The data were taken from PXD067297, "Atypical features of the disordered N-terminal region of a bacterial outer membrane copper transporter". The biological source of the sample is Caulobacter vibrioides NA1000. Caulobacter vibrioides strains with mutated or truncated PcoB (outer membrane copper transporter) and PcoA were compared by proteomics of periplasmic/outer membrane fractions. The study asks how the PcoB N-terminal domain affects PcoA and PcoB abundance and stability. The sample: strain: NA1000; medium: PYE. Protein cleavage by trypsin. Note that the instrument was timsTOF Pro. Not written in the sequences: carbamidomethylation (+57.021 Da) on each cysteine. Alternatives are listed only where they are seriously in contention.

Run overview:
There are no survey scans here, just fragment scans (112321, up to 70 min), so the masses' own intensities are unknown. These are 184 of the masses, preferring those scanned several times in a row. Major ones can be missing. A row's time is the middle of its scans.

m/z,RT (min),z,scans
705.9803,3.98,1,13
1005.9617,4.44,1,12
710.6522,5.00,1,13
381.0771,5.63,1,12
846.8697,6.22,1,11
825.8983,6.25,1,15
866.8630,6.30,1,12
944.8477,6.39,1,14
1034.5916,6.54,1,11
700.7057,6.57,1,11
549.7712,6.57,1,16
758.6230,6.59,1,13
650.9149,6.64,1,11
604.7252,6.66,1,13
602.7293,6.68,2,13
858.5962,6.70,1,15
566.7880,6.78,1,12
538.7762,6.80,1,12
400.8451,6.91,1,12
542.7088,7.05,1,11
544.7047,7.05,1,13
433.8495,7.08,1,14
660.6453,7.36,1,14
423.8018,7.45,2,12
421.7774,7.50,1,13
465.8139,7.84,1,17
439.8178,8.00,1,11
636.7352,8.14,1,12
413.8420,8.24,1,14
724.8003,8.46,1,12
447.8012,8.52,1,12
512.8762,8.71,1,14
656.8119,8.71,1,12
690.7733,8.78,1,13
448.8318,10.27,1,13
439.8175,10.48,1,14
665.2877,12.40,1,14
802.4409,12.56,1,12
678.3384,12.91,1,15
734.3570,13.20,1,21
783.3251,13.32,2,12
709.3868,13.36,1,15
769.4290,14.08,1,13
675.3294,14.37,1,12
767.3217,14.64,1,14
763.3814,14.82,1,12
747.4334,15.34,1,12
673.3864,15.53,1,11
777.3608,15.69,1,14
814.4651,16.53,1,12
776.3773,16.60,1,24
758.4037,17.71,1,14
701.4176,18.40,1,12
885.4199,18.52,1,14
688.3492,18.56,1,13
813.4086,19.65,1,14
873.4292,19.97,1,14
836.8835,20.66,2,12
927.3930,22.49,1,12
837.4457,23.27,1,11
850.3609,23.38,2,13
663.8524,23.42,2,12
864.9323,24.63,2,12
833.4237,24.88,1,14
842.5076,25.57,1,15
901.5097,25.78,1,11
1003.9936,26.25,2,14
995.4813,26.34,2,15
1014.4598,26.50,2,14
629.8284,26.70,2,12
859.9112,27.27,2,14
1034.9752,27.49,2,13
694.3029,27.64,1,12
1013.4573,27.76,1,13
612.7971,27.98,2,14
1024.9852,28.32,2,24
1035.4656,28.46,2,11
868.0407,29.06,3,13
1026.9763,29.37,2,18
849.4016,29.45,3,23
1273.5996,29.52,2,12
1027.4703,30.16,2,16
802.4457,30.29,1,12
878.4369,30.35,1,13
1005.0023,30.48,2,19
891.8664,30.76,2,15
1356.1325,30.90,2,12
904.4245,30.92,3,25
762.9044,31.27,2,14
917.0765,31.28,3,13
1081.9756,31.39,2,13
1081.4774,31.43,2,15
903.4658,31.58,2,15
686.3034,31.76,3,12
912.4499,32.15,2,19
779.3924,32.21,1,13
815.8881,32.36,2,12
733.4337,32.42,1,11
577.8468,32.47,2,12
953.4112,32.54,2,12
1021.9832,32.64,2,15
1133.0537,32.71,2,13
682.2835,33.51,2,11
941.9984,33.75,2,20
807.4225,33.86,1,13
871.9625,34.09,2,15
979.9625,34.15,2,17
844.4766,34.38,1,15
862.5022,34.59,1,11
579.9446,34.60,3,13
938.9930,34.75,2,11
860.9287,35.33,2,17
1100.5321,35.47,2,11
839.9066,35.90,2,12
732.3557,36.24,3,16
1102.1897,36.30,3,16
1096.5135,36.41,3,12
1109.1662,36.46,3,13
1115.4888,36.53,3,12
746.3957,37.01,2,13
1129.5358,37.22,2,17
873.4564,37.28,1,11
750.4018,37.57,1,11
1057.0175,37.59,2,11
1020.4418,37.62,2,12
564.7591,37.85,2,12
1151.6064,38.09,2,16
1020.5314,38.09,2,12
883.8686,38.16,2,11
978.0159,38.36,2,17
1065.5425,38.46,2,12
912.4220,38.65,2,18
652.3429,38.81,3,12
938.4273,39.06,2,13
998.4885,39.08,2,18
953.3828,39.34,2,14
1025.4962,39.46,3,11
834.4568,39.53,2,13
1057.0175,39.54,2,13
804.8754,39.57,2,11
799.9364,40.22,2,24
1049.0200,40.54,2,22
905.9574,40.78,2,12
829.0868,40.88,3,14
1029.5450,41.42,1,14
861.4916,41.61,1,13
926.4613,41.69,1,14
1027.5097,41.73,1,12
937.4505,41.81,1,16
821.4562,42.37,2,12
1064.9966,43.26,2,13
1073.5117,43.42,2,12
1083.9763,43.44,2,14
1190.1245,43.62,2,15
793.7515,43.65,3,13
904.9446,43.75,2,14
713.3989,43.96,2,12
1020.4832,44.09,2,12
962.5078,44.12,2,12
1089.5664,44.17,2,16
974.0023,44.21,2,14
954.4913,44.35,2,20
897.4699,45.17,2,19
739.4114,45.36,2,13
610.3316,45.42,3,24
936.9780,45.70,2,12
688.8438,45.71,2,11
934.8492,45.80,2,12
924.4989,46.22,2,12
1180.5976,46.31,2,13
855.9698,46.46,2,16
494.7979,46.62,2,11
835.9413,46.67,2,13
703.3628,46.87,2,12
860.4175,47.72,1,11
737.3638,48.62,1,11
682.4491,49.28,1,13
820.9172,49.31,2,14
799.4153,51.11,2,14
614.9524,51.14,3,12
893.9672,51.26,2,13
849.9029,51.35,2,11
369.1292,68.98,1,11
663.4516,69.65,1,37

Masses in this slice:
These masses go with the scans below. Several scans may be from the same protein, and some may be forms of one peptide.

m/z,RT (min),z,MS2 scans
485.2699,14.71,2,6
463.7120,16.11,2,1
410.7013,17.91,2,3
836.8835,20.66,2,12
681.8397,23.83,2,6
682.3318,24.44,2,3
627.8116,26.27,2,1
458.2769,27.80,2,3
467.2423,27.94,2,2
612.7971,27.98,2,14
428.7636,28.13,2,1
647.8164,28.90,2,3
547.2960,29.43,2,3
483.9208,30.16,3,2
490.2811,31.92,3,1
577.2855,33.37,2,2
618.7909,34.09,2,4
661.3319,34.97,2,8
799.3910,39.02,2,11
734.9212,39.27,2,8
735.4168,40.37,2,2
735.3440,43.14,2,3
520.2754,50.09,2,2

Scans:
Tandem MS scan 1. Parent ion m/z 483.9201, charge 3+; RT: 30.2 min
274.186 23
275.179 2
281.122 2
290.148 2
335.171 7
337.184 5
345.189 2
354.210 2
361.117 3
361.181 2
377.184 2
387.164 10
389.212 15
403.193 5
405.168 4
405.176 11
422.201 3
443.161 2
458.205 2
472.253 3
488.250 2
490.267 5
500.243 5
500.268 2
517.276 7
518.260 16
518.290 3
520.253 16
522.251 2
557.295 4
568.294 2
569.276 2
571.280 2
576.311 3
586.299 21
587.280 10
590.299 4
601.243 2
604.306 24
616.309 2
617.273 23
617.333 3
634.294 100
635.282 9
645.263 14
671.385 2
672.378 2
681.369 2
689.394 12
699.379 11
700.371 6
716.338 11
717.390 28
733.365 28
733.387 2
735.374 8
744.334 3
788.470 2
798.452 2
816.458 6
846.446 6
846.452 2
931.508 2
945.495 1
Hits:
1) KAPGYSLVNMDVR [very strong]
Fragment assignments:
274.186,y2
389.212,y3
520.253,y4
634.294,y5
733.365,y6
846.452,y7
354.210,b4
517.276,b5
604.306,b6
717.390,b7
816.458,b8
617.273,y5-NH3
716.338,y6-NH3
337.184,b4-NH3
500.243,b5-NH3
586.299,b6-H2O
587.280,b6-NH3
699.379,b7-H2O
700.371,b7-NH3
798.452,b8-H2O
576.311,a6
689.394,a7
361.117,internal NMD
405.176,internal PGYS
518.260,internal PGYSL

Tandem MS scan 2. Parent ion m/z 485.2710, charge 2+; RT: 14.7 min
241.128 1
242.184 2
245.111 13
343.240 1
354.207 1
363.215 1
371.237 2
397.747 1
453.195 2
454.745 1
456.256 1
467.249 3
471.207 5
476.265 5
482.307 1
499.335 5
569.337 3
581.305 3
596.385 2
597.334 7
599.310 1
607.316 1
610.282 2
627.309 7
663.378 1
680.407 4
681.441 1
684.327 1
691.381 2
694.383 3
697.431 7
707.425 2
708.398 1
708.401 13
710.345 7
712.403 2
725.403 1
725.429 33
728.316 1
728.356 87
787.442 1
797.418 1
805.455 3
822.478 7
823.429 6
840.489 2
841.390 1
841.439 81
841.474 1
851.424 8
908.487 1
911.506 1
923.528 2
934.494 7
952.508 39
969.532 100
Hits:
1) KLTRPEPE [very strong]
Fragment assignments:
245.111,y2
471.207,y4
627.309,y5
728.356,y6
841.439,y7
242.184,b2
499.335,b4
596.385,b5
725.429,b6
363.215,b6^2+
822.478,b7
453.195,y4-H2O
610.282,y5-NH3
710.345,y6-H2O
823.429,y7-H2O
482.307,b4-NH3
707.425,b6-H2O
708.401,b6-NH3
805.455,b7-NH3
697.431,a6
476.265,p-H2O^2+
969.532,p
371.237,internal LTR

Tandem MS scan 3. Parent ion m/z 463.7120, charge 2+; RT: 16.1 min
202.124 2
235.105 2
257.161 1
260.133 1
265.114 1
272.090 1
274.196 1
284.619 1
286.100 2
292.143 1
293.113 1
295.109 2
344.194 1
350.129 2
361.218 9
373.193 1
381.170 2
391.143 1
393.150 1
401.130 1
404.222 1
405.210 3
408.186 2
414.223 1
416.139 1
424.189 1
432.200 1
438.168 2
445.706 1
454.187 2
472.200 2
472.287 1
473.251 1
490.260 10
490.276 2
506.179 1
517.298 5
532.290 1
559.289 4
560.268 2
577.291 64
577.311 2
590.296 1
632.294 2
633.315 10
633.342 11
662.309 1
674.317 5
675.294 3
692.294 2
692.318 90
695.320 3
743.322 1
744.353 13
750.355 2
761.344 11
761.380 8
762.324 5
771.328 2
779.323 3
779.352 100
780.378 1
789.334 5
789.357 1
Hits:
1) FSDSQ(deam)SVR [very strong]
Fragment assignments:
361.218,y3
490.260,y4
577.291,y5
692.318,y6
779.352,y7
235.105,b2
257.161,y2-NH3
344.194,y3-NH3
560.268,y5-NH3
675.294,y6-NH3
761.344,y7-H2O
762.324,y7-NH3
381.170,y7-H2O^2+

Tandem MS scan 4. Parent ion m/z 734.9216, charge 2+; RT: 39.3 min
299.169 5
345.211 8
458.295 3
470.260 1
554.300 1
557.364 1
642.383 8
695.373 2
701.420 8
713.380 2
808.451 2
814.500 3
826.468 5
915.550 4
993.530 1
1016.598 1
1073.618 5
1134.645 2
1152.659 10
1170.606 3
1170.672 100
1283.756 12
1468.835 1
Hits:
1) ANIPGTTLGSVLPTK [very strong]
Fragment assignments:
345.211,y3
458.295,y4
557.364,y5
701.420,y7
814.500,y8
915.550,y9
1016.598,y10
1073.618,y11
1170.672,y12
1283.756,y13
642.383,y13^2+
299.169,b3
554.300,b6
1152.659,y12-H2O
993.530,b11-H2O
1468.835,p
470.260,internal PGTTL

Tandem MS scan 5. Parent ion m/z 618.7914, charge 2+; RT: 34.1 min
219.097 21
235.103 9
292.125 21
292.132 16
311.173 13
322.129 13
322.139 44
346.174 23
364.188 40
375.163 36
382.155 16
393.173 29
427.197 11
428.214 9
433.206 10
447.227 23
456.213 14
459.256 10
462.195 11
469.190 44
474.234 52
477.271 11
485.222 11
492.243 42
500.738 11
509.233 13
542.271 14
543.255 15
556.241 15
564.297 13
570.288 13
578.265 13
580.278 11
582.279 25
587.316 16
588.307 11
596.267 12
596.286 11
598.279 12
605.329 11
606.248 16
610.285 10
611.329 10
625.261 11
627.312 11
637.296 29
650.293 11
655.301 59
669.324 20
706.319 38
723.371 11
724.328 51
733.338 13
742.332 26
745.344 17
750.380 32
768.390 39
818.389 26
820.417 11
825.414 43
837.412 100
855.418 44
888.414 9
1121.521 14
Hits:
1) YQTVYISYAE [very strong]
Fragment assignments:
219.097,y2
382.155,y3
469.190,y4
582.279,y5
745.344,y6
292.132,b2
393.173,b3
492.243,b4
655.301,b5
768.390,b6
855.418,b7
375.163,b3-H2O
474.234,b4-H2O
637.296,b5-H2O
750.380,b6-H2O
837.412,b7-H2O
627.312,a5
610.285,p-NH3^2+
322.139,internal SYA
346.174,internal TVY-H2O
364.188,internal TVY
477.271,internal TVYI

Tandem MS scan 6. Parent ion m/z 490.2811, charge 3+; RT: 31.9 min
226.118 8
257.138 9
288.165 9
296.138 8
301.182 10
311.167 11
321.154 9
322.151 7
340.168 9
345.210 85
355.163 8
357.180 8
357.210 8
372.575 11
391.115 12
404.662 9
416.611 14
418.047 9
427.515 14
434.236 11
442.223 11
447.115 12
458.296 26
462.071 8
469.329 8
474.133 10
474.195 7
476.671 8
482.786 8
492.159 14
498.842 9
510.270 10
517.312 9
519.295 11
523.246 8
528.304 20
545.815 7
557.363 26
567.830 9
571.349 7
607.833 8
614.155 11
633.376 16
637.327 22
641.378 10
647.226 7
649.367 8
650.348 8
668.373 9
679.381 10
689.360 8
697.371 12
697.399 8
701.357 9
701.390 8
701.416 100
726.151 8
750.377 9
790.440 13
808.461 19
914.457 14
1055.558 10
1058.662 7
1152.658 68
The same neutral mass as scan 4, in a different charge state, but 7 min earlier. Recurring here: scan 4's y3, y4, y5 and y7.
Hits:
1) ANIPGTTLGSVLPTK [strong]
Fragment assignments:
345.210,y3
458.296,y4
557.363,y5
701.416,y7
528.304,y11-H2O^2+
1152.658,y12-H2O
633.376,y13-H2O^2+
637.327,b7-H2O

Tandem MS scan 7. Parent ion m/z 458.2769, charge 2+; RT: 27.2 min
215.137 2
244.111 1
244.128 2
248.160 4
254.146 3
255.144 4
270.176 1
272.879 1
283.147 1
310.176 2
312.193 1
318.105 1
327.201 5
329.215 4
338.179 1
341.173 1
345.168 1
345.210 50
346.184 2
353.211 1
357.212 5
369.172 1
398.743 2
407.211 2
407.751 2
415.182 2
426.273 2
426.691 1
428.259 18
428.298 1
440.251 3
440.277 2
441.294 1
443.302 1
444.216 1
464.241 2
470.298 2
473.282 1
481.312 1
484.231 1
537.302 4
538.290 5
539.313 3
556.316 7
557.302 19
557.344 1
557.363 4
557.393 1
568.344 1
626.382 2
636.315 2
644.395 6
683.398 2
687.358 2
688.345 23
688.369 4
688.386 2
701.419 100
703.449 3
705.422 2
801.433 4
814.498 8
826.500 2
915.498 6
Compared with scan 6, the neutral mass is about 553.28 Da lighter. Shared peaks include that scan's y3, y5 and y7.
Hits:
1) TLGSVLPTK [very strong]
Fragment assignments:
248.160,y2
345.210,y3
557.363,y5
644.395,y6
701.419,y7
814.498,y8
407.751,y8^2+
215.137,b2
327.201,y3-H2O
440.277,y4-H2O
270.176,y5-H2O^2+
626.382,y6-H2O
683.398,y7-H2O
398.743,y8-H2O^2+
254.146,b3-H2O
440.251,b5-H2O
244.128,internal GSV
357.212,internal LGSV

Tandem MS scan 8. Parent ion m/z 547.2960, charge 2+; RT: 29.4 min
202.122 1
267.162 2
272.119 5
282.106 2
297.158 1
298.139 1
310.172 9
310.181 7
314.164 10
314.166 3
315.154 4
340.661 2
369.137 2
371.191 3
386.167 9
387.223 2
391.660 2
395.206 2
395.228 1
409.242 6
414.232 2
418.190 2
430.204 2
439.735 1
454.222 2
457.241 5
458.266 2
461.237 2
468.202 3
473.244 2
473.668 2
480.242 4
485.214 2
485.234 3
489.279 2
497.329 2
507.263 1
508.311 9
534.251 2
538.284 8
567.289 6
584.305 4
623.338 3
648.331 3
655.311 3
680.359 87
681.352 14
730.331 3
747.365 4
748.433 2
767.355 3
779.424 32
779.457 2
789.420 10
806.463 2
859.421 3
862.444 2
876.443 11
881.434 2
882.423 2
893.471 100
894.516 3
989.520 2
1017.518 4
Hits:
1) SINVGDVVYK [very strong]
Fragment assignments:
310.172,y2
409.242,y3
508.311,y4
623.338,y5
680.359,y6
779.424,y7
893.471,y8
414.232,b4
876.443,y8-NH3
989.520,y9-NH3
297.158,b3-H2O
298.139,b3-NH3
454.222,b5-NH3
538.284,p-H2O^2+
371.191,internal VGDV
386.167,internal NVGD

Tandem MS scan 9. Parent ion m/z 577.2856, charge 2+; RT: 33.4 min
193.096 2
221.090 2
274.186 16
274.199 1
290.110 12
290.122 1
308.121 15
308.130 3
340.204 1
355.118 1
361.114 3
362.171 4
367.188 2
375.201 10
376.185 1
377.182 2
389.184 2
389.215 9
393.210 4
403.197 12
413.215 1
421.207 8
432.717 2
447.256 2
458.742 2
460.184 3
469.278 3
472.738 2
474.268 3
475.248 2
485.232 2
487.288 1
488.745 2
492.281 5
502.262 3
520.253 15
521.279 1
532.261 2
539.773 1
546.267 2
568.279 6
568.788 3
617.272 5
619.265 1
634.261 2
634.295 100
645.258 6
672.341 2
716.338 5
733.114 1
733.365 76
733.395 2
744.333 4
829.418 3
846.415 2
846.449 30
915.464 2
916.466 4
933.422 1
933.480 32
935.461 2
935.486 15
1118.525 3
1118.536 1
Relative to scan 1, this peptide measures about 296.18 Da lighter. The peaks in common include scan 1's y2, y3, y4, y5, y6 and y7. Moved by the same mass: scan 1's b5 to 221.090 (b2 here), b6 to 308.121 (b3 here), b7 to 421.207 (b4 here).
Hits:
1) GYSLVNMDVR [very strong]
Fragment assignments:
274.186,y2
389.215,y3
520.253,y4
634.295,y5
733.365,y6
367.188,y6^2+
846.449,y7
933.480,y8
221.090,b2
308.121,b3
421.207,b4
617.272,y5-NH3
716.338,y6-NH3
829.418,y7-NH3
915.464,y8-H2O
539.773,y9-H2O^2+
290.110,b3-H2O
403.197,b4-H2O
502.262,b5-H2O
193.096,a2
393.210,a4
568.279,p-H2O^2+
460.184,internal VNMD

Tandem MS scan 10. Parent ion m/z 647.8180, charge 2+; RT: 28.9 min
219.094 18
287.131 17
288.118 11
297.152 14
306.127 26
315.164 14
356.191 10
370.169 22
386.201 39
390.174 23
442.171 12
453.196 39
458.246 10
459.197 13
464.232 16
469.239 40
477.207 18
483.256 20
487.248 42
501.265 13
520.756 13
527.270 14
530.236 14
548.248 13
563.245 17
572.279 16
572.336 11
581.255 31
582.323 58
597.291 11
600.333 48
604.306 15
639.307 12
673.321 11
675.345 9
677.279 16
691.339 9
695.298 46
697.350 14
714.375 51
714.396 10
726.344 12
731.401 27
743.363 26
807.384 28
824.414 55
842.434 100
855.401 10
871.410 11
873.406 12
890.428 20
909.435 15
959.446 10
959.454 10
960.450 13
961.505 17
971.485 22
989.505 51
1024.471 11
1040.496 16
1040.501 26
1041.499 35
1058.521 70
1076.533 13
Hits:
1) VSQATLNQFSAE [very strong]
Fragment assignments:
219.094,y2
306.127,y3
453.196,y4
581.255,y5
695.298,y6
909.435,y8
315.164,b3
386.201,b4
487.248,b5
600.333,b6
714.375,b7
842.434,b8
989.505,b9
1076.533,b10
288.118,y3-H2O
563.245,y5-H2O
677.279,y6-H2O
297.152,b3-H2O
469.239,b5-H2O
582.323,b6-H2O
697.350,b7-NH3
824.414,b8-H2O
971.485,b9-H2O
1058.521,b10-H2O
572.336,a6
961.505,a9
639.307,p-NH3^2+
356.191,internal LNQ
390.174,internal NQF
477.207,internal NQFS

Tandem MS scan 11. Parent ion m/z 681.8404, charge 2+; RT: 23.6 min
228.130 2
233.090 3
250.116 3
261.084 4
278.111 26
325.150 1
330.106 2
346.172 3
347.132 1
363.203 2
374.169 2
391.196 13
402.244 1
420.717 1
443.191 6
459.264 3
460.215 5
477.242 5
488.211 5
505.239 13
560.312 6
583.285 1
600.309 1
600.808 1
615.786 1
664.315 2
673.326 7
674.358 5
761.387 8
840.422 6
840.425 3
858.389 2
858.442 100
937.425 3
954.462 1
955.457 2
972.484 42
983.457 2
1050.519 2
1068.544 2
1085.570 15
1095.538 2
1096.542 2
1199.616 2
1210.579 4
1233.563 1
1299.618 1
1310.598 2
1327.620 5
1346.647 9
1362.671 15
Hits:
1) YNINPSNTGNLR [very strong]
Fragment assignments:
402.244,y3
459.264,y4
560.312,y5
674.358,y6
761.387,y7
858.442,y8
972.484,y9
1085.570,y10
1199.616,y11
600.309,y11^2+
278.111,b2
391.196,b3
505.239,b4
840.425,y8-H2O
420.717,y8-H2O^2+
954.462,y9-H2O
955.457,y9-NH3
1068.544,y10-NH3
261.084,b2-NH3
374.169,b3-NH3
488.211,b4-NH3
250.116,a2
363.203,a3
477.242,a4
673.326,p-NH3^2+
1362.671,p
600.808,y11^2+ isotope

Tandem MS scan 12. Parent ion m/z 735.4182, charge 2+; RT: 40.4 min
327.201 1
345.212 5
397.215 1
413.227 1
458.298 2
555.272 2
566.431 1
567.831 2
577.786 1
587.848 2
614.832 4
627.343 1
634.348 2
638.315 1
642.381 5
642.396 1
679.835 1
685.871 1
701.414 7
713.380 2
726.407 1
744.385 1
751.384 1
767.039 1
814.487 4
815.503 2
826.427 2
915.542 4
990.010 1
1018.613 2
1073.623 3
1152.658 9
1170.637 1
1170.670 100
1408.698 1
Compared with scan 4, the neutral mass is about 0.99 Da heavier. Recurring here: that scan's y3, y4, y7, y9, y11, y12 and y13^2+.
Hits:
1) AN(deam)IPGTTLGSVLPTK [strong]
Fragment assignments:
345.212,y3
458.298,y4
701.414,y7
915.542,y9
1073.623,y11
1170.670,y12
642.381,y13^2+
397.215,b4
555.272,b6
826.427,b9
327.201,y3-H2O
1152.658,y12-H2O
638.315,b7-H2O
751.384,b8-H2O
726.407,p-H2O^2+

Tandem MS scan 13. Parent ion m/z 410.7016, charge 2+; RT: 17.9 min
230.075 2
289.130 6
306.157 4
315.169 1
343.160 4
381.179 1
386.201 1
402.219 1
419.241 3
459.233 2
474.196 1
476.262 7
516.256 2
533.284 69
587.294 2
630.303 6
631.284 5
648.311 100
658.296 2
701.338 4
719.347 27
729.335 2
Hits:
1) TADGGIMR [very strong]
Fragment assignments:
306.157,y2
419.241,y3
476.262,y4
533.284,y5
648.311,y6
719.347,y7
289.130,y2-NH3
402.219,y3-NH3
459.233,y4-NH3
516.256,y5-NH3
630.303,y6-H2O
631.284,y6-NH3
701.338,y7-H2O
230.075,internal DGG
343.160,internal DGGI

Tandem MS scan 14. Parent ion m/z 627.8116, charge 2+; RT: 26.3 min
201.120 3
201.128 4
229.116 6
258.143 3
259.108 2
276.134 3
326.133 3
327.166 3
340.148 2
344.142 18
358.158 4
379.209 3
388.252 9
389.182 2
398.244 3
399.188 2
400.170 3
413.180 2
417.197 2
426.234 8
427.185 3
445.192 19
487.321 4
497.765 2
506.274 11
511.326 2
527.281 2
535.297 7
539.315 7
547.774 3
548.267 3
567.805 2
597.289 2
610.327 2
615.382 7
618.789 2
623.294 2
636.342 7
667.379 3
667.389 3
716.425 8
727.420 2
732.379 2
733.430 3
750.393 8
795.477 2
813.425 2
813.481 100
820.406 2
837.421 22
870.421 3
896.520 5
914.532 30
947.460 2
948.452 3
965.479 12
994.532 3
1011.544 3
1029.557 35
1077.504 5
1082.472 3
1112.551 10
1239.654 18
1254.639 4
Hits:
1) AAFQSNTGVGFR [very strong]
Fragment assignments:
379.209,y3
535.297,y5
636.342,y6
750.393,y7
837.421,y8
965.479,y9
1112.551,y10
732.379,y7-H2O
820.406,y8-NH3
947.460,y9-H2O
948.452,y9-NH3
547.774,y10-H2O^2+
548.267,y10-NH3^2+

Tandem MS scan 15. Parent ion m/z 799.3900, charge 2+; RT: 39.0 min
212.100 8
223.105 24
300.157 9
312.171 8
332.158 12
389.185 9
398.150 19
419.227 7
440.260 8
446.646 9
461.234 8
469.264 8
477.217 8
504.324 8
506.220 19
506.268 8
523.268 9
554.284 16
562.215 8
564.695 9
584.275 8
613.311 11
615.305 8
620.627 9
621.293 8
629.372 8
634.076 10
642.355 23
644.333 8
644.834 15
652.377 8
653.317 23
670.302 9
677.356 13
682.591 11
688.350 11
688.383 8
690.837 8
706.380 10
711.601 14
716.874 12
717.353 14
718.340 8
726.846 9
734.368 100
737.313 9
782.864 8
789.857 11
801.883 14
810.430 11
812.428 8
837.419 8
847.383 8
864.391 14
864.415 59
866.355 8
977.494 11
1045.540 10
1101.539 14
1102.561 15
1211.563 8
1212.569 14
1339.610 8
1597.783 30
Hits:
1) KYDDVLPNVGVSYE [moderate]
Fragment assignments:
398.150,y3
653.317,y6
864.415,y8
977.494,y9
621.293,b5
734.368,b6
1101.539,b10
644.333,b12^2+
847.383,y8-NH3
389.185,b3-H2O
717.353,b6-NH3
706.380,a6
1597.783,p

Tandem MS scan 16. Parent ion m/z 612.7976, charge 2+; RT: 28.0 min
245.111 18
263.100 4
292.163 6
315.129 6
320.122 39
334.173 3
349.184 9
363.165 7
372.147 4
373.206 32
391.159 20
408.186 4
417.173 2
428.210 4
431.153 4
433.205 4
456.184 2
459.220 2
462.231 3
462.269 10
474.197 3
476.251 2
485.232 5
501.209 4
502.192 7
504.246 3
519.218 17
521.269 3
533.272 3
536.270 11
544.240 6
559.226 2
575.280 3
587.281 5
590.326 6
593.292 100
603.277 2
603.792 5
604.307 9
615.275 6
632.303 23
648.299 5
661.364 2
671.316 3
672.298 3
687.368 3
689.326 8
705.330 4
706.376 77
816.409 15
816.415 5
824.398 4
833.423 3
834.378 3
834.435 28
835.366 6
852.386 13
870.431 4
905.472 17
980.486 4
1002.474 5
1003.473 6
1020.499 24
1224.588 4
Hits:
1) GFDAQLGYKPE [very strong]
Fragment assignments:
245.111,y2
373.206,y3
536.270,y4
593.292,y5
706.376,y6
834.435,y7
905.472,y8
1020.499,y9
320.122,b3
391.159,b4
519.218,b5
632.303,b6
689.326,b7
852.386,b8
980.486,b9
575.280,y5-H2O
816.415,y7-H2O
1003.473,y9-NH3
501.209,b5-H2O
502.192,b5-NH3
615.275,b6-NH3
671.316,b7-H2O
672.298,b7-NH3
834.378,b8-H2O
835.366,b8-NH3
363.165,a4
604.307,a6
824.398,a8
603.792,p-H2O^2+
1224.588,p
263.100,internal FD
292.163,internal YK
315.129,internal DAQ
334.173,internal LGY
349.184,internal GYK
428.210,internal DAQL
462.231,internal QLGY
462.269,internal LGYK

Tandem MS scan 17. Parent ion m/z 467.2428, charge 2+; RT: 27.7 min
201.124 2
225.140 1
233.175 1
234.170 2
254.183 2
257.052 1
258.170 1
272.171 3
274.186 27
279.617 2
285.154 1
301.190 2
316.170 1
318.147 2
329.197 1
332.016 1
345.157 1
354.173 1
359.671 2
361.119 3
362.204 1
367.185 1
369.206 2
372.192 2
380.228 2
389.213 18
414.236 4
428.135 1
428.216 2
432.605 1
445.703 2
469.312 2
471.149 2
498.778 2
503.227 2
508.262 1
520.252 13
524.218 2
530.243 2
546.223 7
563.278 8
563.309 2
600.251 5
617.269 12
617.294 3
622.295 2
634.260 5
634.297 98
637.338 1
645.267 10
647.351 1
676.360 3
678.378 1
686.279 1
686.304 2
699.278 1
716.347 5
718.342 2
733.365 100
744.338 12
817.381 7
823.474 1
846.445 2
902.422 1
Against scan 9, this peptide measures about 220.09 Da lighter. Recurring here: that scan's y2, y3, y4, y5, y6, y6^2+ and y7. Moved by the same mass: that scan's b4 to 201.124 (b2 here).
Hits:
1) SLVNMDVR [very strong]
Fragment assignments:
274.186,y2
389.213,y3
520.252,y4
634.297,y5
733.365,y6
367.185,y6^2+
846.445,y7
201.124,b2
414.236,b4
503.227,y4-NH3
617.269,y5-NH3
345.157,internal VNM
361.119,internal NMD

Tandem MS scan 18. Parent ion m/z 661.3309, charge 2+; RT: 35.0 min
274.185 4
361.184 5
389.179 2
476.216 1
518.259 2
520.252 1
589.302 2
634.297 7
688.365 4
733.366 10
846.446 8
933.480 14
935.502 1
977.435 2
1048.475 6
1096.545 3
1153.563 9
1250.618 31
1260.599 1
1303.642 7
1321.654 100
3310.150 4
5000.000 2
Compared with scan 1, this peptide measures about 128.09 Da lighter. Shared peaks include that scan's y2, y4, y5, y6 and y7. Moved by the same mass: that scan's b5 to 389.179 (b4 here), b6 to 476.216 (b5 here), b7 to 589.302 (b6 here), b8 to 688.365 (b7 here).
Hits:
1) APGYSLVNMDVR [very strong]
Fragment assignments:
274.185,y2
520.252,y4
634.297,y5
733.366,y6
846.446,y7
933.480,y8
1096.545,y9
1153.563,y10
1250.618,y11
389.179,b4
476.216,b5
589.302,b6
688.365,b7
1048.475,b10
361.184,a4
1321.654,p
518.259,internal PGYSL

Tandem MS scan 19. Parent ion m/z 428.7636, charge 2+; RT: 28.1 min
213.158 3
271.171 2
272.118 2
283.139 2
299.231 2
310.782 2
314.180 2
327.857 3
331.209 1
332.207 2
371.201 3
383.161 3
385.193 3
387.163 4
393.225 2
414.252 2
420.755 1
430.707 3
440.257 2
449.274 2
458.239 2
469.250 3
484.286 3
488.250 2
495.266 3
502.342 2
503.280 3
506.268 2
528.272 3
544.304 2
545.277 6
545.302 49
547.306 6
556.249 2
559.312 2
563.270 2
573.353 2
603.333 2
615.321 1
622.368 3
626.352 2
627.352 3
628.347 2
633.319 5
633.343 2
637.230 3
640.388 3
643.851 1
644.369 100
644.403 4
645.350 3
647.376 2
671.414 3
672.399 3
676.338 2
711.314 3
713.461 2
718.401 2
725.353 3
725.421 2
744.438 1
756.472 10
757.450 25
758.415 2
Hits:
1) VLVN(deam)VGVR [strong]
Fragment assignments:
331.209,y3
545.302,y5
644.369,y6
757.450,y7
213.158,b2
314.180,y3-NH3
528.272,y5-NH3
627.352,y6-NH3

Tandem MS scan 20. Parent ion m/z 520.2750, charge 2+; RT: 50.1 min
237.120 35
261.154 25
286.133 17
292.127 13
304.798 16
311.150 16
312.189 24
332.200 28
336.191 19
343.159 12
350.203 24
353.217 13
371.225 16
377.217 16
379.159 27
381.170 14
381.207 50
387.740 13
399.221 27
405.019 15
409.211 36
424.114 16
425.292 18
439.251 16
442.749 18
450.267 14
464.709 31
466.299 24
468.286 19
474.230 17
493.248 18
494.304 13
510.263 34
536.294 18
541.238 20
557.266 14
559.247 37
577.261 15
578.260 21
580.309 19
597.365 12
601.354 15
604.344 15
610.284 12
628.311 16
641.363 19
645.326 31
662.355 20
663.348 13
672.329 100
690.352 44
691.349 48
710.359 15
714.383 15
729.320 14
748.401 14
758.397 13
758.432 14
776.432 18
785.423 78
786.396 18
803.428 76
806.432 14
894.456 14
Hits:
1) YQSPTILFA [strong]
Fragment assignments:
237.120,y2
350.203,y3
292.127,b2
379.159,b3
577.261,b5
690.352,b6
803.428,b7
559.247,b5-H2O
672.329,b6-H2O
785.423,b7-H2O
786.396,b7-NH3
312.189,internal PTI
399.221,internal SPTI

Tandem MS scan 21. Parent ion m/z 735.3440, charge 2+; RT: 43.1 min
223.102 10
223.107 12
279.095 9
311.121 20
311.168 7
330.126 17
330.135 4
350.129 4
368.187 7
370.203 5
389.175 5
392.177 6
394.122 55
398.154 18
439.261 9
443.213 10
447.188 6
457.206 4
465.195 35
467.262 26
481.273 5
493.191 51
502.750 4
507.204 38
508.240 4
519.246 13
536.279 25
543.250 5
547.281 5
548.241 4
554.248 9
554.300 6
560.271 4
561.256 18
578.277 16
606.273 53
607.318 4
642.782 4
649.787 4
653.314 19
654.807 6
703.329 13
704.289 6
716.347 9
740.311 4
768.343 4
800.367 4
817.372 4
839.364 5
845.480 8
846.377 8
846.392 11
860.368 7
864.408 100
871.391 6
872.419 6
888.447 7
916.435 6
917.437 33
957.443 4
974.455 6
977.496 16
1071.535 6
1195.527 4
Hits:
1) YDDVLPNVGVSYE [very strong]
Fragment assignments:
311.121,y2
398.154,y3
554.248,y5
653.314,y6
864.408,y8
977.496,y9
279.095,b2
394.122,b3
493.191,b4
606.273,b5
703.329,b6
817.372,b7
916.435,b8
846.392,y8-H2O
465.195,a4
578.277,a5
888.447,a8
311.168,internal PNV
330.126,internal DDV
443.213,internal DDVL
467.262,internal PNVGV

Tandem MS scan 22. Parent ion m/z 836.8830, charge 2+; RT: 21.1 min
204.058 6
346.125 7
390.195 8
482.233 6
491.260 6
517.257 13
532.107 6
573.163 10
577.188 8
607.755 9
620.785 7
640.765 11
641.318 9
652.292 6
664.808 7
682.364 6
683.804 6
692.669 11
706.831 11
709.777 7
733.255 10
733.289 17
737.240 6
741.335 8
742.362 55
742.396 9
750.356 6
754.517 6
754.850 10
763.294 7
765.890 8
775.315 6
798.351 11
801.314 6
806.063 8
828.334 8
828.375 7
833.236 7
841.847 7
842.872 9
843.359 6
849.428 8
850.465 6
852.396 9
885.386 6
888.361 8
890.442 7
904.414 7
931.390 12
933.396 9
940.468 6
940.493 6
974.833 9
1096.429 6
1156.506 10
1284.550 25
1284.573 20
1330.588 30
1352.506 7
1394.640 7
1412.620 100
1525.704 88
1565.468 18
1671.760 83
Hits:
1) EDTCARPTPGAGAQIE [very strong]
Fragment assignments:
517.257,y5
742.362,y8
940.468,y10
346.125,b3
577.188,b5
733.289,b6
931.390,b8
1156.506,b11
1284.573,b13
1412.620,b14
1525.704,b15
754.850,b15-NH3^2+
828.375,p-NH3^2+
482.233,internal PGAGAQ

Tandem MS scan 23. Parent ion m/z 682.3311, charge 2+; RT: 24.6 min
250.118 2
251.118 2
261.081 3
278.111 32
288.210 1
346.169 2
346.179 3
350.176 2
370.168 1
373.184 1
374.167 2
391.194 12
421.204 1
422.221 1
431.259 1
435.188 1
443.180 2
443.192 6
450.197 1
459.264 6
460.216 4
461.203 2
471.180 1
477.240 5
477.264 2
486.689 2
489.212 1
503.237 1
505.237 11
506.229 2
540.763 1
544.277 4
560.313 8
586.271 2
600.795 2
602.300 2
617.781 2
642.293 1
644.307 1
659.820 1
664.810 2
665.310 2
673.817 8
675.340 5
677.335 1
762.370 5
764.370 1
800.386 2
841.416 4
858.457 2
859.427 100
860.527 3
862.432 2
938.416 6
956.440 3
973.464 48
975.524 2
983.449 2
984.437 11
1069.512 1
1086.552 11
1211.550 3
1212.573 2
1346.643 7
Against scan 11, this peptide measures about 0.98 Da heavier. The peaks in common include scan 11's b2, b3, b4, y4 and y5. Shifted by that mass: that scan's y6 to 675.340, y7 to 762.370, y8 to 859.427, y9 to 973.464, y10 to 1086.552.
Hits:
1) YNINPSN(deam)TGNLR [very strong]
Fragment assignments:
459.264,y4
560.313,y5
675.340,y6
762.370,y7
859.427,y8
973.464,y9
1086.552,y10
600.795,y11^2+
278.111,b2
391.194,b3
505.237,b4
602.300,b5
841.416,y8-H2O
421.204,y8-H2O^2+
956.440,y9-NH3
1069.512,y10-NH3
261.081,b2-NH3
373.184,b3-H2O
374.167,b3-NH3
250.118,a2
477.240,a4
673.817,p-NH3^2+

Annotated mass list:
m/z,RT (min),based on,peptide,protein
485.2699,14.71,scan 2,KLTRPEPE,TonB-dependent receptor (A0A0H3C4Q2)
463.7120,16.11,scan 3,FSDSQ(deam)SVR,TonB-dependent receptor (A0A0H3C4Q2)
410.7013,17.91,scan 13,TADGGIMR,TonB-dependent receptor (A0A0H3C4Q2)
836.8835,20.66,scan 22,EDTCARPTPGAGAQIE,TonB-dependent receptor (A0A0H3C4Q2)
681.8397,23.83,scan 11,YNINPSNTGNLR,TonB-dependent receptor (A0A0H3C4Q2)
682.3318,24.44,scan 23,YNINPSN(deam)TGNLR,TonB-dependent receptor (A0A0H3C4Q2)
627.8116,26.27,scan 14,AAFQSNTGVGFR,TonB-dependent receptor (A0A0H3C4Q2)
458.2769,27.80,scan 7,TLGSVLPTK,TonB-dependent receptor (A0A0H3C4Q2)
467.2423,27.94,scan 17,SLVNMDVR,TonB-dependent receptor (A0A0H3C4Q2)
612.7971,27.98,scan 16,GFDAQLGYKPE,TonB-dependent receptor (A0A0H3C4Q2)
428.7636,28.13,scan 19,VLVN(deam)VGVR,TonB-dependent receptor (A0A0H3C4Q2)
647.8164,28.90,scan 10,VSQATLNQFSAE,TonB-dependent receptor (A0A0H3C4Q2)
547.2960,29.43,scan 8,SINVGDVVYK,TonB-dependent receptor (A0A0H3C4Q2)
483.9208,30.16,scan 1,KAPGYSLVNMDVR,TonB-dependent receptor (A0A0H3C4Q2)
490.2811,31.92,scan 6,ANIPGTTLGSVLPTK,TonB-dependent receptor (A0A0H3C4Q2)
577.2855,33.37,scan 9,GYSLVNMDVR,TonB-dependent receptor (A0A0H3C4Q2)
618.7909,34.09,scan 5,YQTVYISYAE,TonB-dependent receptor (A0A0H3C4Q2)
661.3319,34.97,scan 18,APGYSLVNMDVR,TonB-dependent receptor (A0A0H3C4Q2)
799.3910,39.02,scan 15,KYDDVLPNVGVSYE (uncertain),"TonB-dependent receptor (A0A0H3C4Q2), if the peptide is right"
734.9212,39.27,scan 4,ANIPGTTLGSVLPTK,TonB-dependent receptor (A0A0H3C4Q2)
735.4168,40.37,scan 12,AN(deam)IPGTTLGSVLPTK,TonB-dependent receptor (A0A0H3C4Q2)
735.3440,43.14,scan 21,YDDVLPNVGVSYE,TonB-dependent receptor (A0A0H3C4Q2)
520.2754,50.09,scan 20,YQSPTILFA,TonB-dependent receptor (A0A0H3C4Q2)

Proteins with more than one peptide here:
- Scans 1, 2, 3, 4, 5, 6, 7, 8, 9, 10, 11, 12, 13, 14, 16, 17, 18, 19, 20, 21, 22 and 23: 19 peptides of TonB-dependent receptor (CCNA_00210, A0A0H3C4Q2). These scans cover residues 264-291, 300-311, 399-406, 447-454, 459-470, 480-487, 549-561, 565-574, 588-595, 606-614, 639-659, 677-691 and 736-748 of its 803 residues. Scan 15 may belong here too.